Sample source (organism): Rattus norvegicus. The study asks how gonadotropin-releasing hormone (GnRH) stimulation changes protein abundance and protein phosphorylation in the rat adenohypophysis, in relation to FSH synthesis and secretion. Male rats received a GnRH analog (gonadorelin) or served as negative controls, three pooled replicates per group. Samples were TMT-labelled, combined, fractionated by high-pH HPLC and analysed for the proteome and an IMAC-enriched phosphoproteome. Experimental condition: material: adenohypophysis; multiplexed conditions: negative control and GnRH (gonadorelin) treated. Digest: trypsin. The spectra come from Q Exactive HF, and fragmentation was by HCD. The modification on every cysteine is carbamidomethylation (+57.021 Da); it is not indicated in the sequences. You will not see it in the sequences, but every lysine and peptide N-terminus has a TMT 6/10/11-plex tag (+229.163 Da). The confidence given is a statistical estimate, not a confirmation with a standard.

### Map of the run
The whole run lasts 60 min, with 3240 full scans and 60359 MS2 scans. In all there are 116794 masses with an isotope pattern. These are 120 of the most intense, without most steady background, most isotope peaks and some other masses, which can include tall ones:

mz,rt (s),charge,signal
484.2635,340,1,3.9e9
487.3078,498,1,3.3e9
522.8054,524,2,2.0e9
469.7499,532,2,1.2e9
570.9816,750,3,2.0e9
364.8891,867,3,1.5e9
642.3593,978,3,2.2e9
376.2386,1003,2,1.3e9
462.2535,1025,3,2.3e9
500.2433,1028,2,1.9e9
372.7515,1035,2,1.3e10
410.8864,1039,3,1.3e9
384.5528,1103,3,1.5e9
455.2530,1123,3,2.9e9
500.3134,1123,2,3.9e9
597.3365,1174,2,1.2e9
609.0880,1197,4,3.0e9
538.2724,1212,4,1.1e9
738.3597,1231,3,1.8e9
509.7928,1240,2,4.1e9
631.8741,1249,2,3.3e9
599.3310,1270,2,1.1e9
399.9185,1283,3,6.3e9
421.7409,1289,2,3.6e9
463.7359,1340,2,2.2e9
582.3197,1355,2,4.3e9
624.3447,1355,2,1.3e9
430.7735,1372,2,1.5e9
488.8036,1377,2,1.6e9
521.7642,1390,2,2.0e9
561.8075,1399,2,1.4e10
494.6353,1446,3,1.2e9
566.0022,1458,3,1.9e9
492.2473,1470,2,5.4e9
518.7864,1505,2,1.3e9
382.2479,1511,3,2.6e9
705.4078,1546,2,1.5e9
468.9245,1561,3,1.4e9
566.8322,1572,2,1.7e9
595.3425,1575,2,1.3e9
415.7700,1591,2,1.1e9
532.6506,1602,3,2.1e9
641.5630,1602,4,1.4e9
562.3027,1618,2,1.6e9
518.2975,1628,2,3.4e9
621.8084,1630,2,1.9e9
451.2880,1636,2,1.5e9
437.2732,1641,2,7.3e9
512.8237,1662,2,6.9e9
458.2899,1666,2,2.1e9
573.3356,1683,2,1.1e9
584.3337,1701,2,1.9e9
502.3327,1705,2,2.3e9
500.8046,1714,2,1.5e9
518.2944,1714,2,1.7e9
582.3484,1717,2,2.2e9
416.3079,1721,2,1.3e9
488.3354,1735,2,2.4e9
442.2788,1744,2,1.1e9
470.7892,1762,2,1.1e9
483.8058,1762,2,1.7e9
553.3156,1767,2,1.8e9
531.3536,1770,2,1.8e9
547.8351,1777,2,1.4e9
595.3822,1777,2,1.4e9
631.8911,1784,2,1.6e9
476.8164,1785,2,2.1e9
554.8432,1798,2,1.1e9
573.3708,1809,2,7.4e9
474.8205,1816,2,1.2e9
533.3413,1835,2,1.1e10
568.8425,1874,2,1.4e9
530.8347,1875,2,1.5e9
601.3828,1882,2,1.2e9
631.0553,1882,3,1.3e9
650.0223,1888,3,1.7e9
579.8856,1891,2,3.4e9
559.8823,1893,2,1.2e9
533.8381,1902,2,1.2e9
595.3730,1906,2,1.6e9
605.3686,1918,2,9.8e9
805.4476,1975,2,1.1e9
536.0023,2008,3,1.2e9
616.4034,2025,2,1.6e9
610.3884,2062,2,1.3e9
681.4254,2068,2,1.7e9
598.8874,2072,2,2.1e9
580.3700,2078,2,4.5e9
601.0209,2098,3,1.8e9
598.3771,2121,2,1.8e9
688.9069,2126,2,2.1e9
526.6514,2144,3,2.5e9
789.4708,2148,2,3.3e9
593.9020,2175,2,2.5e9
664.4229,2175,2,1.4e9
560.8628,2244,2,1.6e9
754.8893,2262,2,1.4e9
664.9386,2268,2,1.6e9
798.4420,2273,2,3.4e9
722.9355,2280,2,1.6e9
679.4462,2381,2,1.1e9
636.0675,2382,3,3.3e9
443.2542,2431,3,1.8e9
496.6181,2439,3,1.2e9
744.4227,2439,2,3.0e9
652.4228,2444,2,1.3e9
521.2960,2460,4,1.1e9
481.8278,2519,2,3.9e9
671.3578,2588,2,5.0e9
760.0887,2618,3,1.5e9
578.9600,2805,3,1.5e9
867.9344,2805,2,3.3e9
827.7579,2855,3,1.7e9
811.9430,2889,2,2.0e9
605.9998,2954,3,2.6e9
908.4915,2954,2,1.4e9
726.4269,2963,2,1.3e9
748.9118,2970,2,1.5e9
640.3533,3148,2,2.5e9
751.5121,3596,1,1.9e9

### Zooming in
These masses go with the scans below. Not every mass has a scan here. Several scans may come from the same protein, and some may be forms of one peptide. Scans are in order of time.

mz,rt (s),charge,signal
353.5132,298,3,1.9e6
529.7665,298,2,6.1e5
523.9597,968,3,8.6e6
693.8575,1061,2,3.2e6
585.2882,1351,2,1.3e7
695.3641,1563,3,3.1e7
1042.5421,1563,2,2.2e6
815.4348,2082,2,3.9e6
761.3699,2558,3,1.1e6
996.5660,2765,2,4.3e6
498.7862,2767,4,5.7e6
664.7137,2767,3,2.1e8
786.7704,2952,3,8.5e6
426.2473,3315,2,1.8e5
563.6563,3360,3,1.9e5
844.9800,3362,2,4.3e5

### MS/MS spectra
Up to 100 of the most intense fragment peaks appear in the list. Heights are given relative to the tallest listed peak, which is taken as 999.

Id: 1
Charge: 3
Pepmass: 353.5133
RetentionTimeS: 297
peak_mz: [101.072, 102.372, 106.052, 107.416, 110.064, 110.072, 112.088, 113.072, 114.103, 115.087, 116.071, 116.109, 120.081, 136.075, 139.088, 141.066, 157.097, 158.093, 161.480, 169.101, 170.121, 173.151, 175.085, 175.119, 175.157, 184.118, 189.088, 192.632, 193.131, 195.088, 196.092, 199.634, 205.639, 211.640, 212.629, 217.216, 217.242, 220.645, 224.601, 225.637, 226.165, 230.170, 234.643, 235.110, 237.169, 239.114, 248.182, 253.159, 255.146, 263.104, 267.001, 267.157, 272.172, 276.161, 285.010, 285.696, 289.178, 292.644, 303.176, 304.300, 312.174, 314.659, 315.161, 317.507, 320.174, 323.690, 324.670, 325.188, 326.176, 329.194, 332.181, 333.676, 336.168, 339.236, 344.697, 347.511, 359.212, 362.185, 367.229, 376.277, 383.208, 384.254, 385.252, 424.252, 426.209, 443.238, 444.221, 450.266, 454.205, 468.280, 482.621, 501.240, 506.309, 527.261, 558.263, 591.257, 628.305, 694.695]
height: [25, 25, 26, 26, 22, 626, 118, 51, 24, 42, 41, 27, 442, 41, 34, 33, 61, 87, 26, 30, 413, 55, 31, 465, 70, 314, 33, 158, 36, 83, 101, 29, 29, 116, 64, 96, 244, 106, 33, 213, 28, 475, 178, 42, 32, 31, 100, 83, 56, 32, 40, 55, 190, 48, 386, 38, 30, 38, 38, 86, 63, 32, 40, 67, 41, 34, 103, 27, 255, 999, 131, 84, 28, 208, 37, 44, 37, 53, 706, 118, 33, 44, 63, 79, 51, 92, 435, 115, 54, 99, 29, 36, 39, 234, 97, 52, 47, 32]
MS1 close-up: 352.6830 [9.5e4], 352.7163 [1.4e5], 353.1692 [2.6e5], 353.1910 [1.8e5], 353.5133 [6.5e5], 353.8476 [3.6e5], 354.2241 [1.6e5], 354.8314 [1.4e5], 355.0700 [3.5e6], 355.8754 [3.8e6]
Assignments: immonium H = 110.072, immonium R-NH3 = 112.088, y1-NH3 = 158.093, y1 = 175.119, b1^2 = 184.118, b2-H2O^2 = 225.637, cleaved tag = 230.170, b2^2 = 234.643, y2-NH3 = 255.146, y2 = 272.172, y3 = 329.194, prec-CH4SO^3 = 332.181, a1 = 339.236, prec-H2O^3 = 347.511, b1 = 367.229, y4-H2O = 426.209, y4 = 444.221, b2-H2O = 450.266, b2 = 468.280, y5-CH4SO = 527.261, y5 = 591.257, y6-CH4SO = 628.305
Best match: HTM[+15.9949]DGPR
Chance of being right: 99%
From: Heparan sulfate 2-O-sulfotransferase 1 (Hs2st1, G3V7N0)

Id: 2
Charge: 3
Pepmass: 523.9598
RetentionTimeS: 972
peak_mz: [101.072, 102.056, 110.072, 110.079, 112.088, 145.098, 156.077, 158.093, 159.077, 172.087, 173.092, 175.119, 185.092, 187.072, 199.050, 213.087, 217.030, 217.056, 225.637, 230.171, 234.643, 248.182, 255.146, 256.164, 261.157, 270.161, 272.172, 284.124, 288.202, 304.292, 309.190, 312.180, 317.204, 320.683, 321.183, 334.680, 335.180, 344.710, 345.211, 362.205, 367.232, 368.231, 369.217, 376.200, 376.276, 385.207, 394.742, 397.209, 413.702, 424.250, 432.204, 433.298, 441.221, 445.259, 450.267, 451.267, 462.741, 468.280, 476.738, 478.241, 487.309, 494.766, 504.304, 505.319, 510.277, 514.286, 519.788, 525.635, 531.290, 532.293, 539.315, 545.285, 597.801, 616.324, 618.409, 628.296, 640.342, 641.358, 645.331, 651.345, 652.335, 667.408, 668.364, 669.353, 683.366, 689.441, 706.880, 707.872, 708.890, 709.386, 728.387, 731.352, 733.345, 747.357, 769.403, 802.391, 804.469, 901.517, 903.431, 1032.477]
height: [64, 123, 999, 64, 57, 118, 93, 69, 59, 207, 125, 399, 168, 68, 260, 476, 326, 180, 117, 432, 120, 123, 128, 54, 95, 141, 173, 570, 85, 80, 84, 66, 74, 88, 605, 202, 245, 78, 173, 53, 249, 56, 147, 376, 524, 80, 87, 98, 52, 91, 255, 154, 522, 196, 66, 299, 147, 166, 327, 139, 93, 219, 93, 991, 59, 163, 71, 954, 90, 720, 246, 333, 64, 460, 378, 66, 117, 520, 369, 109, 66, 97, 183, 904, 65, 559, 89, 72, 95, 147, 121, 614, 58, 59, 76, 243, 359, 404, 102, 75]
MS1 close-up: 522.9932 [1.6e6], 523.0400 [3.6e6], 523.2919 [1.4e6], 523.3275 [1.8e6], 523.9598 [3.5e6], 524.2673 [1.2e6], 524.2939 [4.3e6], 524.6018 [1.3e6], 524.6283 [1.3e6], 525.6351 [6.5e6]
Assignments: immonium Q = 101.072, immonium E = 102.056, immonium H = 110.072, cleaved tag = 230.171, int PDA = 284.124, b1 = 317.204, b4^2 = 335.180, y1 = 376.276, int PDAI = 397.209, b6^2 = 441.221, b2 = 445.259, y6^2 = 451.267, b7^2 = 476.738, y2-H2O = 487.309, a3 = 504.304, y2 = 505.319, b3-H2O = 514.286, y7^2 = 519.788, b3 = 532.293, b9^2 = 597.801, y3 = 618.409, a4 = 641.358, b4-H2O = 651.345, b4 = 669.353, y4 = 689.441, y5 = 804.469, y6 = 901.517
Best match: SQSHPDAIEK
Chance of being right: 99%
From: Stonin-2 (Ston2, D4AB66)

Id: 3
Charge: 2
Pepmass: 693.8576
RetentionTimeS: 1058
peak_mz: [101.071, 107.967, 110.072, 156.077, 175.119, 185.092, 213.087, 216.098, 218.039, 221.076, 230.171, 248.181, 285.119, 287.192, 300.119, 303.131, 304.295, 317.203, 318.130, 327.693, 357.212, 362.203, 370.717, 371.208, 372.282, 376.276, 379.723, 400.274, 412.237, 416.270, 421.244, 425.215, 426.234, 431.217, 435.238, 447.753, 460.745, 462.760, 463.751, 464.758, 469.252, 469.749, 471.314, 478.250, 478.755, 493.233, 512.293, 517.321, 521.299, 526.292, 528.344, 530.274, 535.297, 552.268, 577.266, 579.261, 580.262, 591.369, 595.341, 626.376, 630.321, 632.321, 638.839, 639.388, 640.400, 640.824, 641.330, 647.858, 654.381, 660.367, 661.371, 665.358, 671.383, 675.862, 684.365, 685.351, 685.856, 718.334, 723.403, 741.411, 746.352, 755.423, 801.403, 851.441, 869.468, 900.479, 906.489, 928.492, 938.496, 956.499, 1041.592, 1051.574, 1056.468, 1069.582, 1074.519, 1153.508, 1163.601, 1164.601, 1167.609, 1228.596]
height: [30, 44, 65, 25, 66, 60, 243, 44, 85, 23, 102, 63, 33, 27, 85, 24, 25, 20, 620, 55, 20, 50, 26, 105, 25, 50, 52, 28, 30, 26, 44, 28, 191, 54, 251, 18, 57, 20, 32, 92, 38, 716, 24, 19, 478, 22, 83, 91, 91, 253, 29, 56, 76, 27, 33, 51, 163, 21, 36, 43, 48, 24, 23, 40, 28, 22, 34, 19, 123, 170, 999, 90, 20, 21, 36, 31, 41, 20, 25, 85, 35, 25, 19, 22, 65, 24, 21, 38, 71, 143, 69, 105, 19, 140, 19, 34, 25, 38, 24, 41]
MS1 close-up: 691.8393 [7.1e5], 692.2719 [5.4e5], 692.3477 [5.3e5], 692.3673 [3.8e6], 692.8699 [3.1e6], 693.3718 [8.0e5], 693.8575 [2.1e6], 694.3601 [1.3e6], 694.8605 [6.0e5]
Assignments: immonium Q = 101.071, immonium H = 110.072, int PD-CO = 185.092, int PD = 213.087, int SQ = 216.098, y2 = 221.076, cleaved tag = 230.171, int SQS-H2O = 285.119, y3-H2O = 300.119, int SQS = 303.131, b1 = 317.203, y3 = 318.130, b5-H2O^2 = 362.203, b5^2 = 371.208, b2 = 416.270, int VTHS = 425.215, b6-H2O^2 = 426.234, y4 = 431.217, b6^2 = 435.238, b7-H2O^2 = 469.749, b7^2 = 478.755, b3 = 517.321, b8-H2O^2 = 526.292, b8^2 = 535.297, b10^2 = 641.330, b4 = 654.381, prec-NH3^2 = 685.351, prec-NH3^2 isotope = 685.856, b5-H2O = 723.403, b5 = 741.411, b6 = 869.468, b7-H2O = 938.496, b7 = 956.499, a8 = 1041.592, b8-H2O = 1051.574, b8 = 1069.582
Best match: SVTHSQSLPDS
Chance of being right: 99%
From: Mediator of RNA polymerase II transcription subunit 21 (Med21, A6IN28)

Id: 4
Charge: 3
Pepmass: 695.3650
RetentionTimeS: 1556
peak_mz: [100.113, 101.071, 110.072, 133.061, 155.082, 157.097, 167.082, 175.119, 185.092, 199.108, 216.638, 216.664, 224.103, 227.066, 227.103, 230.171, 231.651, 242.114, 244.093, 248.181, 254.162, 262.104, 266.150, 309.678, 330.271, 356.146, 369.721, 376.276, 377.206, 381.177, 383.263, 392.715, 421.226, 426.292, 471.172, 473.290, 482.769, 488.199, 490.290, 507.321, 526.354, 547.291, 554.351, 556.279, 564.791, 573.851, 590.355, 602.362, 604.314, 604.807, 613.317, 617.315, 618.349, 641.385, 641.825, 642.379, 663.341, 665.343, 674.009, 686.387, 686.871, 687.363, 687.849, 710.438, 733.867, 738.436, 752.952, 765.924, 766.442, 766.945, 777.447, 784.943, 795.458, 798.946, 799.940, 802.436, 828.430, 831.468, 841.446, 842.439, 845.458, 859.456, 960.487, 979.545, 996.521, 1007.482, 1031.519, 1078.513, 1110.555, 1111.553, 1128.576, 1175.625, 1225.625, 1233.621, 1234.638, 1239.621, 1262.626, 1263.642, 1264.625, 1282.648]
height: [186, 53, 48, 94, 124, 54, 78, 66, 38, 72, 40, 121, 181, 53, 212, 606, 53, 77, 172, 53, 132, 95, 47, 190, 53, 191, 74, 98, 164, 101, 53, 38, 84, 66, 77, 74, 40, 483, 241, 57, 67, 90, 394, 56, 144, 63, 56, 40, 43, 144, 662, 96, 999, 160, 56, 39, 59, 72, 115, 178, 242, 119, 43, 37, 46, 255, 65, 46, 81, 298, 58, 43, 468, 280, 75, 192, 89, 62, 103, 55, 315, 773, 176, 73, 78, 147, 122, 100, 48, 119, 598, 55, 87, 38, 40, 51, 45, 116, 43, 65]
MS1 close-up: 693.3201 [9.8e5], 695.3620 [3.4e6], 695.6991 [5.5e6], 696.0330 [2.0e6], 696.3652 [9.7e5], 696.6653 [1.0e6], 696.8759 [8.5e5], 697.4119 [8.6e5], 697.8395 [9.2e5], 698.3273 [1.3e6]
Assignments: immonium Q = 101.071, y1 = 133.061, int GP = 155.082, int PS-CO = 157.097, int PS-H2O = 167.082, int PS = 185.092, int PE-CO = 199.108, int PSG-H2O = 224.103, int PE = 227.103, cleaved tag = 230.171, int PSG = 242.114, y2-H2O = 244.093, y2 = 262.104, int PPA = 266.150, int PEE = 356.146, b1 = 377.206, int PPAD = 381.177, b2-CH4SO = 426.292, y4-NH3 = 471.172, int DK = 473.290, y4 = 488.199, b2 = 490.290, b3-CH4SO = 554.351, y8-NH3^2 = 556.279, y8^2 = 564.791, a3 = 590.355, y9-H2O^2 = 604.314, y9-NH3^2 = 604.807, y9^2 = 613.317, b3 = 618.349, int PADK = 641.385, y10^2 = 641.825, y12^2 = 733.867, b5-CH4SO = 738.436, b6-CH4SO = 795.458, b11^2 = 798.946, b5 = 802.436, y5-NH3 = 828.430, b6-H2O = 841.446, y5 = 845.458, b6 = 859.456, y6 = 960.487, y7 = 1031.519, y8-H2O = 1110.555, y8-NH3 = 1111.553, y8 = 1128.576, b10-CH4SO = 1175.625, y9 = 1225.625, b10 = 1239.621, y10 = 1282.648
Best match: M[+15.9949]LQPSGPPADKPEEN
Chance of being right: 99%
From: Splicing factor 3B subunit 5 (Sf3b5, A6JP52)

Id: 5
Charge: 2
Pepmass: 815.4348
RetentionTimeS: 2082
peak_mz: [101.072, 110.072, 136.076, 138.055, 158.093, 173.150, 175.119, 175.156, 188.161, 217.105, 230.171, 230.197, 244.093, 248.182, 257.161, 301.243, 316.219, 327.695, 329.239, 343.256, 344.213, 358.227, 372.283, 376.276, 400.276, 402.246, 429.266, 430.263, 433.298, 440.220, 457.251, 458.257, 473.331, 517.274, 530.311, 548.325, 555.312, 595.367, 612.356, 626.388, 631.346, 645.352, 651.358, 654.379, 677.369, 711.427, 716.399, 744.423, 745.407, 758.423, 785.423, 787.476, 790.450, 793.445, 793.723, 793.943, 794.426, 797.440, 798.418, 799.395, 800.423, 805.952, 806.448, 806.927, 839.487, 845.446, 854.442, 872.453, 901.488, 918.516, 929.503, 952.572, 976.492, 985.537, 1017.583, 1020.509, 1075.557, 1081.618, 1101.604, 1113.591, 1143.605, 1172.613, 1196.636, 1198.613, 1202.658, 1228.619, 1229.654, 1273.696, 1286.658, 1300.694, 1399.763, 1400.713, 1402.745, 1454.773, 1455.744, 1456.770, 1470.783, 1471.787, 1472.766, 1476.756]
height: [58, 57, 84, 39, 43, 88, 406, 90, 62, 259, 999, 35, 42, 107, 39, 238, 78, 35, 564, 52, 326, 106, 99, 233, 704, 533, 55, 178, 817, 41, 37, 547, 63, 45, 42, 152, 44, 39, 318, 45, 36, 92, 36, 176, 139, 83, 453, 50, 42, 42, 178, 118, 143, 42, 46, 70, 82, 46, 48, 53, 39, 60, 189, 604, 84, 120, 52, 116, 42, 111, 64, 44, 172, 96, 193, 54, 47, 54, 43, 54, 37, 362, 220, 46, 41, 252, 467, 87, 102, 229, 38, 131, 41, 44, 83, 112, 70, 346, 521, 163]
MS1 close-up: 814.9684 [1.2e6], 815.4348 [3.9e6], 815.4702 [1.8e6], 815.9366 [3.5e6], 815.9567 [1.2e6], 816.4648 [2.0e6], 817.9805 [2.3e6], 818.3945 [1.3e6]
Assignments: immonium Q = 101.072, y1-NH3 = 158.093, y1 = 175.119, cleaved tag = 230.171, y2-NH3 = 257.161, a1 = 316.219, b1 = 344.213, y3 = 402.246, a2 = 430.263, b2 = 458.257, y4 = 517.274, b3 = 555.312, a4 = 626.388, b4 = 654.379, y6 = 758.423, b5 = 785.423, prec-NH3^2 = 806.927, y7 = 845.446, b6-H2O = 854.442, b6 = 872.453, y8 = 976.492, b7 = 985.537, y9 = 1075.557, b8 = 1113.591, y10 = 1172.613, b9 = 1228.619, y11 = 1286.658, b11 = 1455.744
Best match: NNPVMSLQDQVR
Chance of being right: 99%
From: Heparan sulfate 2-O-sulfotransferase 1 (Hs2st1, G3V7N0)

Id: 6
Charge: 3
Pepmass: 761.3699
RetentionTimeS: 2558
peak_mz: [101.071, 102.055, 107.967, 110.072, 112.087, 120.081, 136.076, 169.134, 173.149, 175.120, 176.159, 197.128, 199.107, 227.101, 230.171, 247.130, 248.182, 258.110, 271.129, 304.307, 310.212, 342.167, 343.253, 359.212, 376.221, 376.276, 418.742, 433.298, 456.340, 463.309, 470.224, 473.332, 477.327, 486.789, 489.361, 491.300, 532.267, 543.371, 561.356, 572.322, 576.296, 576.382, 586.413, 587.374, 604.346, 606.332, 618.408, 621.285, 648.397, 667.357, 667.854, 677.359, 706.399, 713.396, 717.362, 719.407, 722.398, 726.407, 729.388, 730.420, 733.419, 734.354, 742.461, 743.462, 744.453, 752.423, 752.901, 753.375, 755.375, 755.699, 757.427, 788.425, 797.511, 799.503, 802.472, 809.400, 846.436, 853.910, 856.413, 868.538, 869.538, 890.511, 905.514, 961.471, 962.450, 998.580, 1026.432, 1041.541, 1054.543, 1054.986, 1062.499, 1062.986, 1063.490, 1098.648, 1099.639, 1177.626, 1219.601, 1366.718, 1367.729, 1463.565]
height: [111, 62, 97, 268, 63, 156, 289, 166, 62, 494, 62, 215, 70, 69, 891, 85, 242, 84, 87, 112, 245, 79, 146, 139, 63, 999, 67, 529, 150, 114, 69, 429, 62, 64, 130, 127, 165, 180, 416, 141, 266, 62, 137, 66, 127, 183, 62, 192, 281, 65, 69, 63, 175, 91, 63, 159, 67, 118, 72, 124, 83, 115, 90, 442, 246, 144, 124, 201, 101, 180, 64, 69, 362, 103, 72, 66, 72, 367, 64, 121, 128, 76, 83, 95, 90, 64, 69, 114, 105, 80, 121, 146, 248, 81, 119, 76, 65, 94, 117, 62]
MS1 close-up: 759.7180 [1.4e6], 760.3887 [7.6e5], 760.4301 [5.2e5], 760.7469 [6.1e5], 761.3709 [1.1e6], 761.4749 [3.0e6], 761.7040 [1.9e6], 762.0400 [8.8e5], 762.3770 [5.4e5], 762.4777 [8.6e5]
Assignments: no ion series assigned
Best match: none found

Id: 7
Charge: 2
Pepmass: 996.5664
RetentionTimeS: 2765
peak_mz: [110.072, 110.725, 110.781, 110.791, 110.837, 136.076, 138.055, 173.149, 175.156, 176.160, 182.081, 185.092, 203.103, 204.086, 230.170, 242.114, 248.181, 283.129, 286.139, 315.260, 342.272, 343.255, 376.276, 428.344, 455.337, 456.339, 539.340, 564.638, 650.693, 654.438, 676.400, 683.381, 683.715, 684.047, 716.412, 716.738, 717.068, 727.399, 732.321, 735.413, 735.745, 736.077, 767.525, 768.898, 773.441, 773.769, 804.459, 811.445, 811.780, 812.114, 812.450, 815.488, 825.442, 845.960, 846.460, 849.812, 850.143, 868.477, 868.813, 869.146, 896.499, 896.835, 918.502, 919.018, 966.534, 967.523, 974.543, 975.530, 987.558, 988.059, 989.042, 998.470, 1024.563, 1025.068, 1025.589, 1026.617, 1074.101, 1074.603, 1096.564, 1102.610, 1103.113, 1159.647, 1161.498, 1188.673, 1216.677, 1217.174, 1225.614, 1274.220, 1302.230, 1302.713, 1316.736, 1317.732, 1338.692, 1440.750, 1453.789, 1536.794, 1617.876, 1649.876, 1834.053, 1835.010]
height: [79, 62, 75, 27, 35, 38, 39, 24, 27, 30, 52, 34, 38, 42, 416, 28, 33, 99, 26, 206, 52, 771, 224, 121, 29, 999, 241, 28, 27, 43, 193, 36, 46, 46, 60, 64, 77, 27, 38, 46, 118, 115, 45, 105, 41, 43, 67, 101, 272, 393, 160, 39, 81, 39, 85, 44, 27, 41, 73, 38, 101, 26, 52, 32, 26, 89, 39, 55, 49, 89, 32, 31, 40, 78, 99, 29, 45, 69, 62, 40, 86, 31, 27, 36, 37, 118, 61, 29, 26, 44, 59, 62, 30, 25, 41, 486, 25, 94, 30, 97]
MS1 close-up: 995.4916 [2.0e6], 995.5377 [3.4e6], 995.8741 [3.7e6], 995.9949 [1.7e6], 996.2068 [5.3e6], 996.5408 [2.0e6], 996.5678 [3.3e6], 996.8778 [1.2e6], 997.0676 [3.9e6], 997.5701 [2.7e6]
Assignments: immonium H = 110.072, immonium Y = 136.076, cleaved tag = 230.170, a1 = 315.260, b1 = 343.255, y1 = 376.276, a2 = 428.344, b2 = 456.339, y2 = 539.340, b4 = 654.438, y3 = 676.400, b10^2 = 727.399, b5 = 767.525, y10^2 = 768.898, y4 = 804.459, y11^2 = 825.442, y5 = 967.523, prec-H2O^2 = 987.558, prec-NH3^2 = 988.059, y6 = 1096.564, b8 = 1188.673, y7 = 1225.614, b9 = 1316.736, b9 isotope = 1317.732, y8 = 1338.692, b10 = 1453.789, y10 = 1536.794, y11 = 1649.876
Best match: IIPTLEEYQHYK
Chance of being right: 99%
From: Heterogeneous nuclear ribonucleoprotein K (Hnrnpk, A0A8L2QEP8)

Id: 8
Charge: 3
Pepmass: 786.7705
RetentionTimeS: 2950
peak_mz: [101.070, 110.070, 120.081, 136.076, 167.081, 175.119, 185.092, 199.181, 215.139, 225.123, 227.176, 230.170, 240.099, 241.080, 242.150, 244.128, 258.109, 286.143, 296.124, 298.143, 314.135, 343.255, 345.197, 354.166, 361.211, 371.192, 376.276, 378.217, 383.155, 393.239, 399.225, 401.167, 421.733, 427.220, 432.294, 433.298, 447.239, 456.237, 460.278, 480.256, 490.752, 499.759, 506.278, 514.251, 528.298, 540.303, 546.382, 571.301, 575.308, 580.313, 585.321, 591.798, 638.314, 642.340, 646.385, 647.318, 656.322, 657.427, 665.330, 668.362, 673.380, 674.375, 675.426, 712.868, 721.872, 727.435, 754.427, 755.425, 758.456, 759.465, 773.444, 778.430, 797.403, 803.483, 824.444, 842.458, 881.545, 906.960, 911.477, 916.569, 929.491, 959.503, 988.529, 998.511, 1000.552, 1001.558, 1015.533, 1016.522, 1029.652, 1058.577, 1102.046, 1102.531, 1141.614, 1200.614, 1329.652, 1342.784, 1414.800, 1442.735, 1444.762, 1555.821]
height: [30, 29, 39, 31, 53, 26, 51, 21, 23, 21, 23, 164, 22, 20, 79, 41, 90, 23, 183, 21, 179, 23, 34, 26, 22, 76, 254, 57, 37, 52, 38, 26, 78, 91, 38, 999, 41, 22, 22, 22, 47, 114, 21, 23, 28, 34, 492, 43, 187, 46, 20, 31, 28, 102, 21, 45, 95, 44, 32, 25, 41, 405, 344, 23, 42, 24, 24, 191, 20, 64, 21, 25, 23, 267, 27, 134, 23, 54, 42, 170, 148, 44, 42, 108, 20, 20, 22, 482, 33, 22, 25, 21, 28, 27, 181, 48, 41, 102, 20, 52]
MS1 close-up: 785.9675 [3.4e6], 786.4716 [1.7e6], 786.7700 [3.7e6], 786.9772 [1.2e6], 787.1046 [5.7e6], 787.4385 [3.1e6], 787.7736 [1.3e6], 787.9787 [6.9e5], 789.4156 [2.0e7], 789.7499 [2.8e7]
Assignments: immonium Q = 101.070, int SP-H2O = 167.081, int SP = 185.092, int IL-CO = 199.181, int IL = 227.176, cleaved tag = 230.170, int QE-H2O = 240.099, int LQ = 242.150, int QE = 258.109, int PSE-H2O = 296.124, int PSE = 314.135, int LQE = 371.192, y1 = 376.276, y5-H2O^2 = 393.239, int SPSE = 401.167, int PSEI = 427.220, y2 = 433.298, b4 = 528.298, int PSEIL = 540.303, y3 = 546.382, b5 = 585.321, b6 = 642.340, int PSEILQ = 668.362, y4 = 675.426, a7 = 727.435, b7 = 755.425, y5 = 803.483, b8-H2O = 824.444, b8 = 842.458, b9-H2O = 911.477, y6 = 916.569, b9 = 929.491, a10 = 988.529, b10-H2O = 998.511, b10 = 1016.522, y7 = 1029.652, b12 = 1200.614, b13 = 1329.652, y10 = 1342.784, b14 = 1442.735, b15 = 1555.821
Best match: GPGSGGLSSSPSEILQELGK
Chance of being right: 99%
From: Glutaminase kidney isoform, mitochondrial (Gls, P13264)

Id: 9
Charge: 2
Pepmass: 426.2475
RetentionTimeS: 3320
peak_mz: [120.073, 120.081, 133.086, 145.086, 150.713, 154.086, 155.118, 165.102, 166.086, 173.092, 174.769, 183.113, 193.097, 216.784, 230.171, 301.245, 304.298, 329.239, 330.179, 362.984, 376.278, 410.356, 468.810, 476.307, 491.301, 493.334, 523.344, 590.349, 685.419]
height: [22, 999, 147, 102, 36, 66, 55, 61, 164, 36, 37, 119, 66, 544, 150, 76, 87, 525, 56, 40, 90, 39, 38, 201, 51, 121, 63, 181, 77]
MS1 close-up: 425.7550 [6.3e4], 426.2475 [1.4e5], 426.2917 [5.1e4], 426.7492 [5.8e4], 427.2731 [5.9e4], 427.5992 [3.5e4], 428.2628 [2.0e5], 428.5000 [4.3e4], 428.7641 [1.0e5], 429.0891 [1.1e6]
Assignments: no ion series assigned
Best match: no confident match

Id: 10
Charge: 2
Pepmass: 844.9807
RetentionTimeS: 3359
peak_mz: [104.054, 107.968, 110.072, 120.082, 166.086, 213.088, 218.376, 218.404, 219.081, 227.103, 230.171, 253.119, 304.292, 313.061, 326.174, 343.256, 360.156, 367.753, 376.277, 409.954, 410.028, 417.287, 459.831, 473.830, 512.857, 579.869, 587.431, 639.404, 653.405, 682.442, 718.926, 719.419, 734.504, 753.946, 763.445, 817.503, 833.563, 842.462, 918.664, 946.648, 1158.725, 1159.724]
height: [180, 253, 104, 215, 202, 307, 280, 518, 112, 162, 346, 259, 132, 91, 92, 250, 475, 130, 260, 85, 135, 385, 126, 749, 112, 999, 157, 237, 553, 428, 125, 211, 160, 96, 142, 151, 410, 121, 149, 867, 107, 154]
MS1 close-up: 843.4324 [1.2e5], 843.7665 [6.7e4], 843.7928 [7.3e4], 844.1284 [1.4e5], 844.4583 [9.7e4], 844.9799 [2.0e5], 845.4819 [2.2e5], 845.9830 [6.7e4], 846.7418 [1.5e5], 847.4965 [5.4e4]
Assignments: immonium M = 104.054, immonium F = 120.082, y1 = 166.086, cleaved tag = 230.171, y2 = 253.119, int IPD = 326.174, int PDF = 360.156, b6^2 = 579.869, b1 = 587.431, b7^2 = 653.405, b8^2 = 718.926, b2 = 734.504, b3 = 833.563, b4 = 946.648, b6 = 1158.725, b6 isotope = 1159.724
Best match: KFVIPDFMSF
Chance of being right: 99%
From: Glutaminase kidney isoform, mitochondrial (Gls, P13264)

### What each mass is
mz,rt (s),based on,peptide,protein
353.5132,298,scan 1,HTM[+15.9949]DGPR,Hs2st1
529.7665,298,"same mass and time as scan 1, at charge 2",HTM[+15.9949]DGPR,Hs2st1
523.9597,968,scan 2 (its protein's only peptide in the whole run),SQSHPDAIEK,Ston2 (rests on one peptide)
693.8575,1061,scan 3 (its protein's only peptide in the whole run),SVTHSQSLPDS,Med21 (rests on one peptide)
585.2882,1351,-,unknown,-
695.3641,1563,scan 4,M[+15.9949]LQPSGPPADKPEEN,Sf3b5
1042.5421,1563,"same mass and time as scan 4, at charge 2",M[+15.9949]LQPSGPPADKPEEN,Sf3b5
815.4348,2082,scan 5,NNPVMSLQDQVR,Hs2st1
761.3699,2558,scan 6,unknown,-
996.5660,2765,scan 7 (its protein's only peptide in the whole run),IIPTLEEYQHYK,Hnrnpk (rests on one peptide)
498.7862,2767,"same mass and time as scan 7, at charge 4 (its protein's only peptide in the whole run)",IIPTLEEYQHYK,Hnrnpk (rests on one peptide)
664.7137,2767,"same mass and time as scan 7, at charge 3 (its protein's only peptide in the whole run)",IIPTLEEYQHYK,Hnrnpk (rests on one peptide)
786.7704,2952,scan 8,GPGSGGLSSSPSEILQELGK,Gls
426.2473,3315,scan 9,unknown,-
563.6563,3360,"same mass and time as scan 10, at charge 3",KFVIPDFMSF,Gls
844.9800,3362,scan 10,KFVIPDFMSF,Gls

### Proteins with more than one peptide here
- Scans 1 and 5: 2 peptides of Heparan sulfate 2-O-sulfotransferase 1 (Hs2st1, G3V7N0). These scans cover residues 57-63 and 112-123 of its 356 residues.
- Scans 8 and 10: 2 peptides of Glutaminase kidney isoform, mitochondrial (Gls, P13264). These scans cover residues 66-85 and 223-232 of its 674 residues.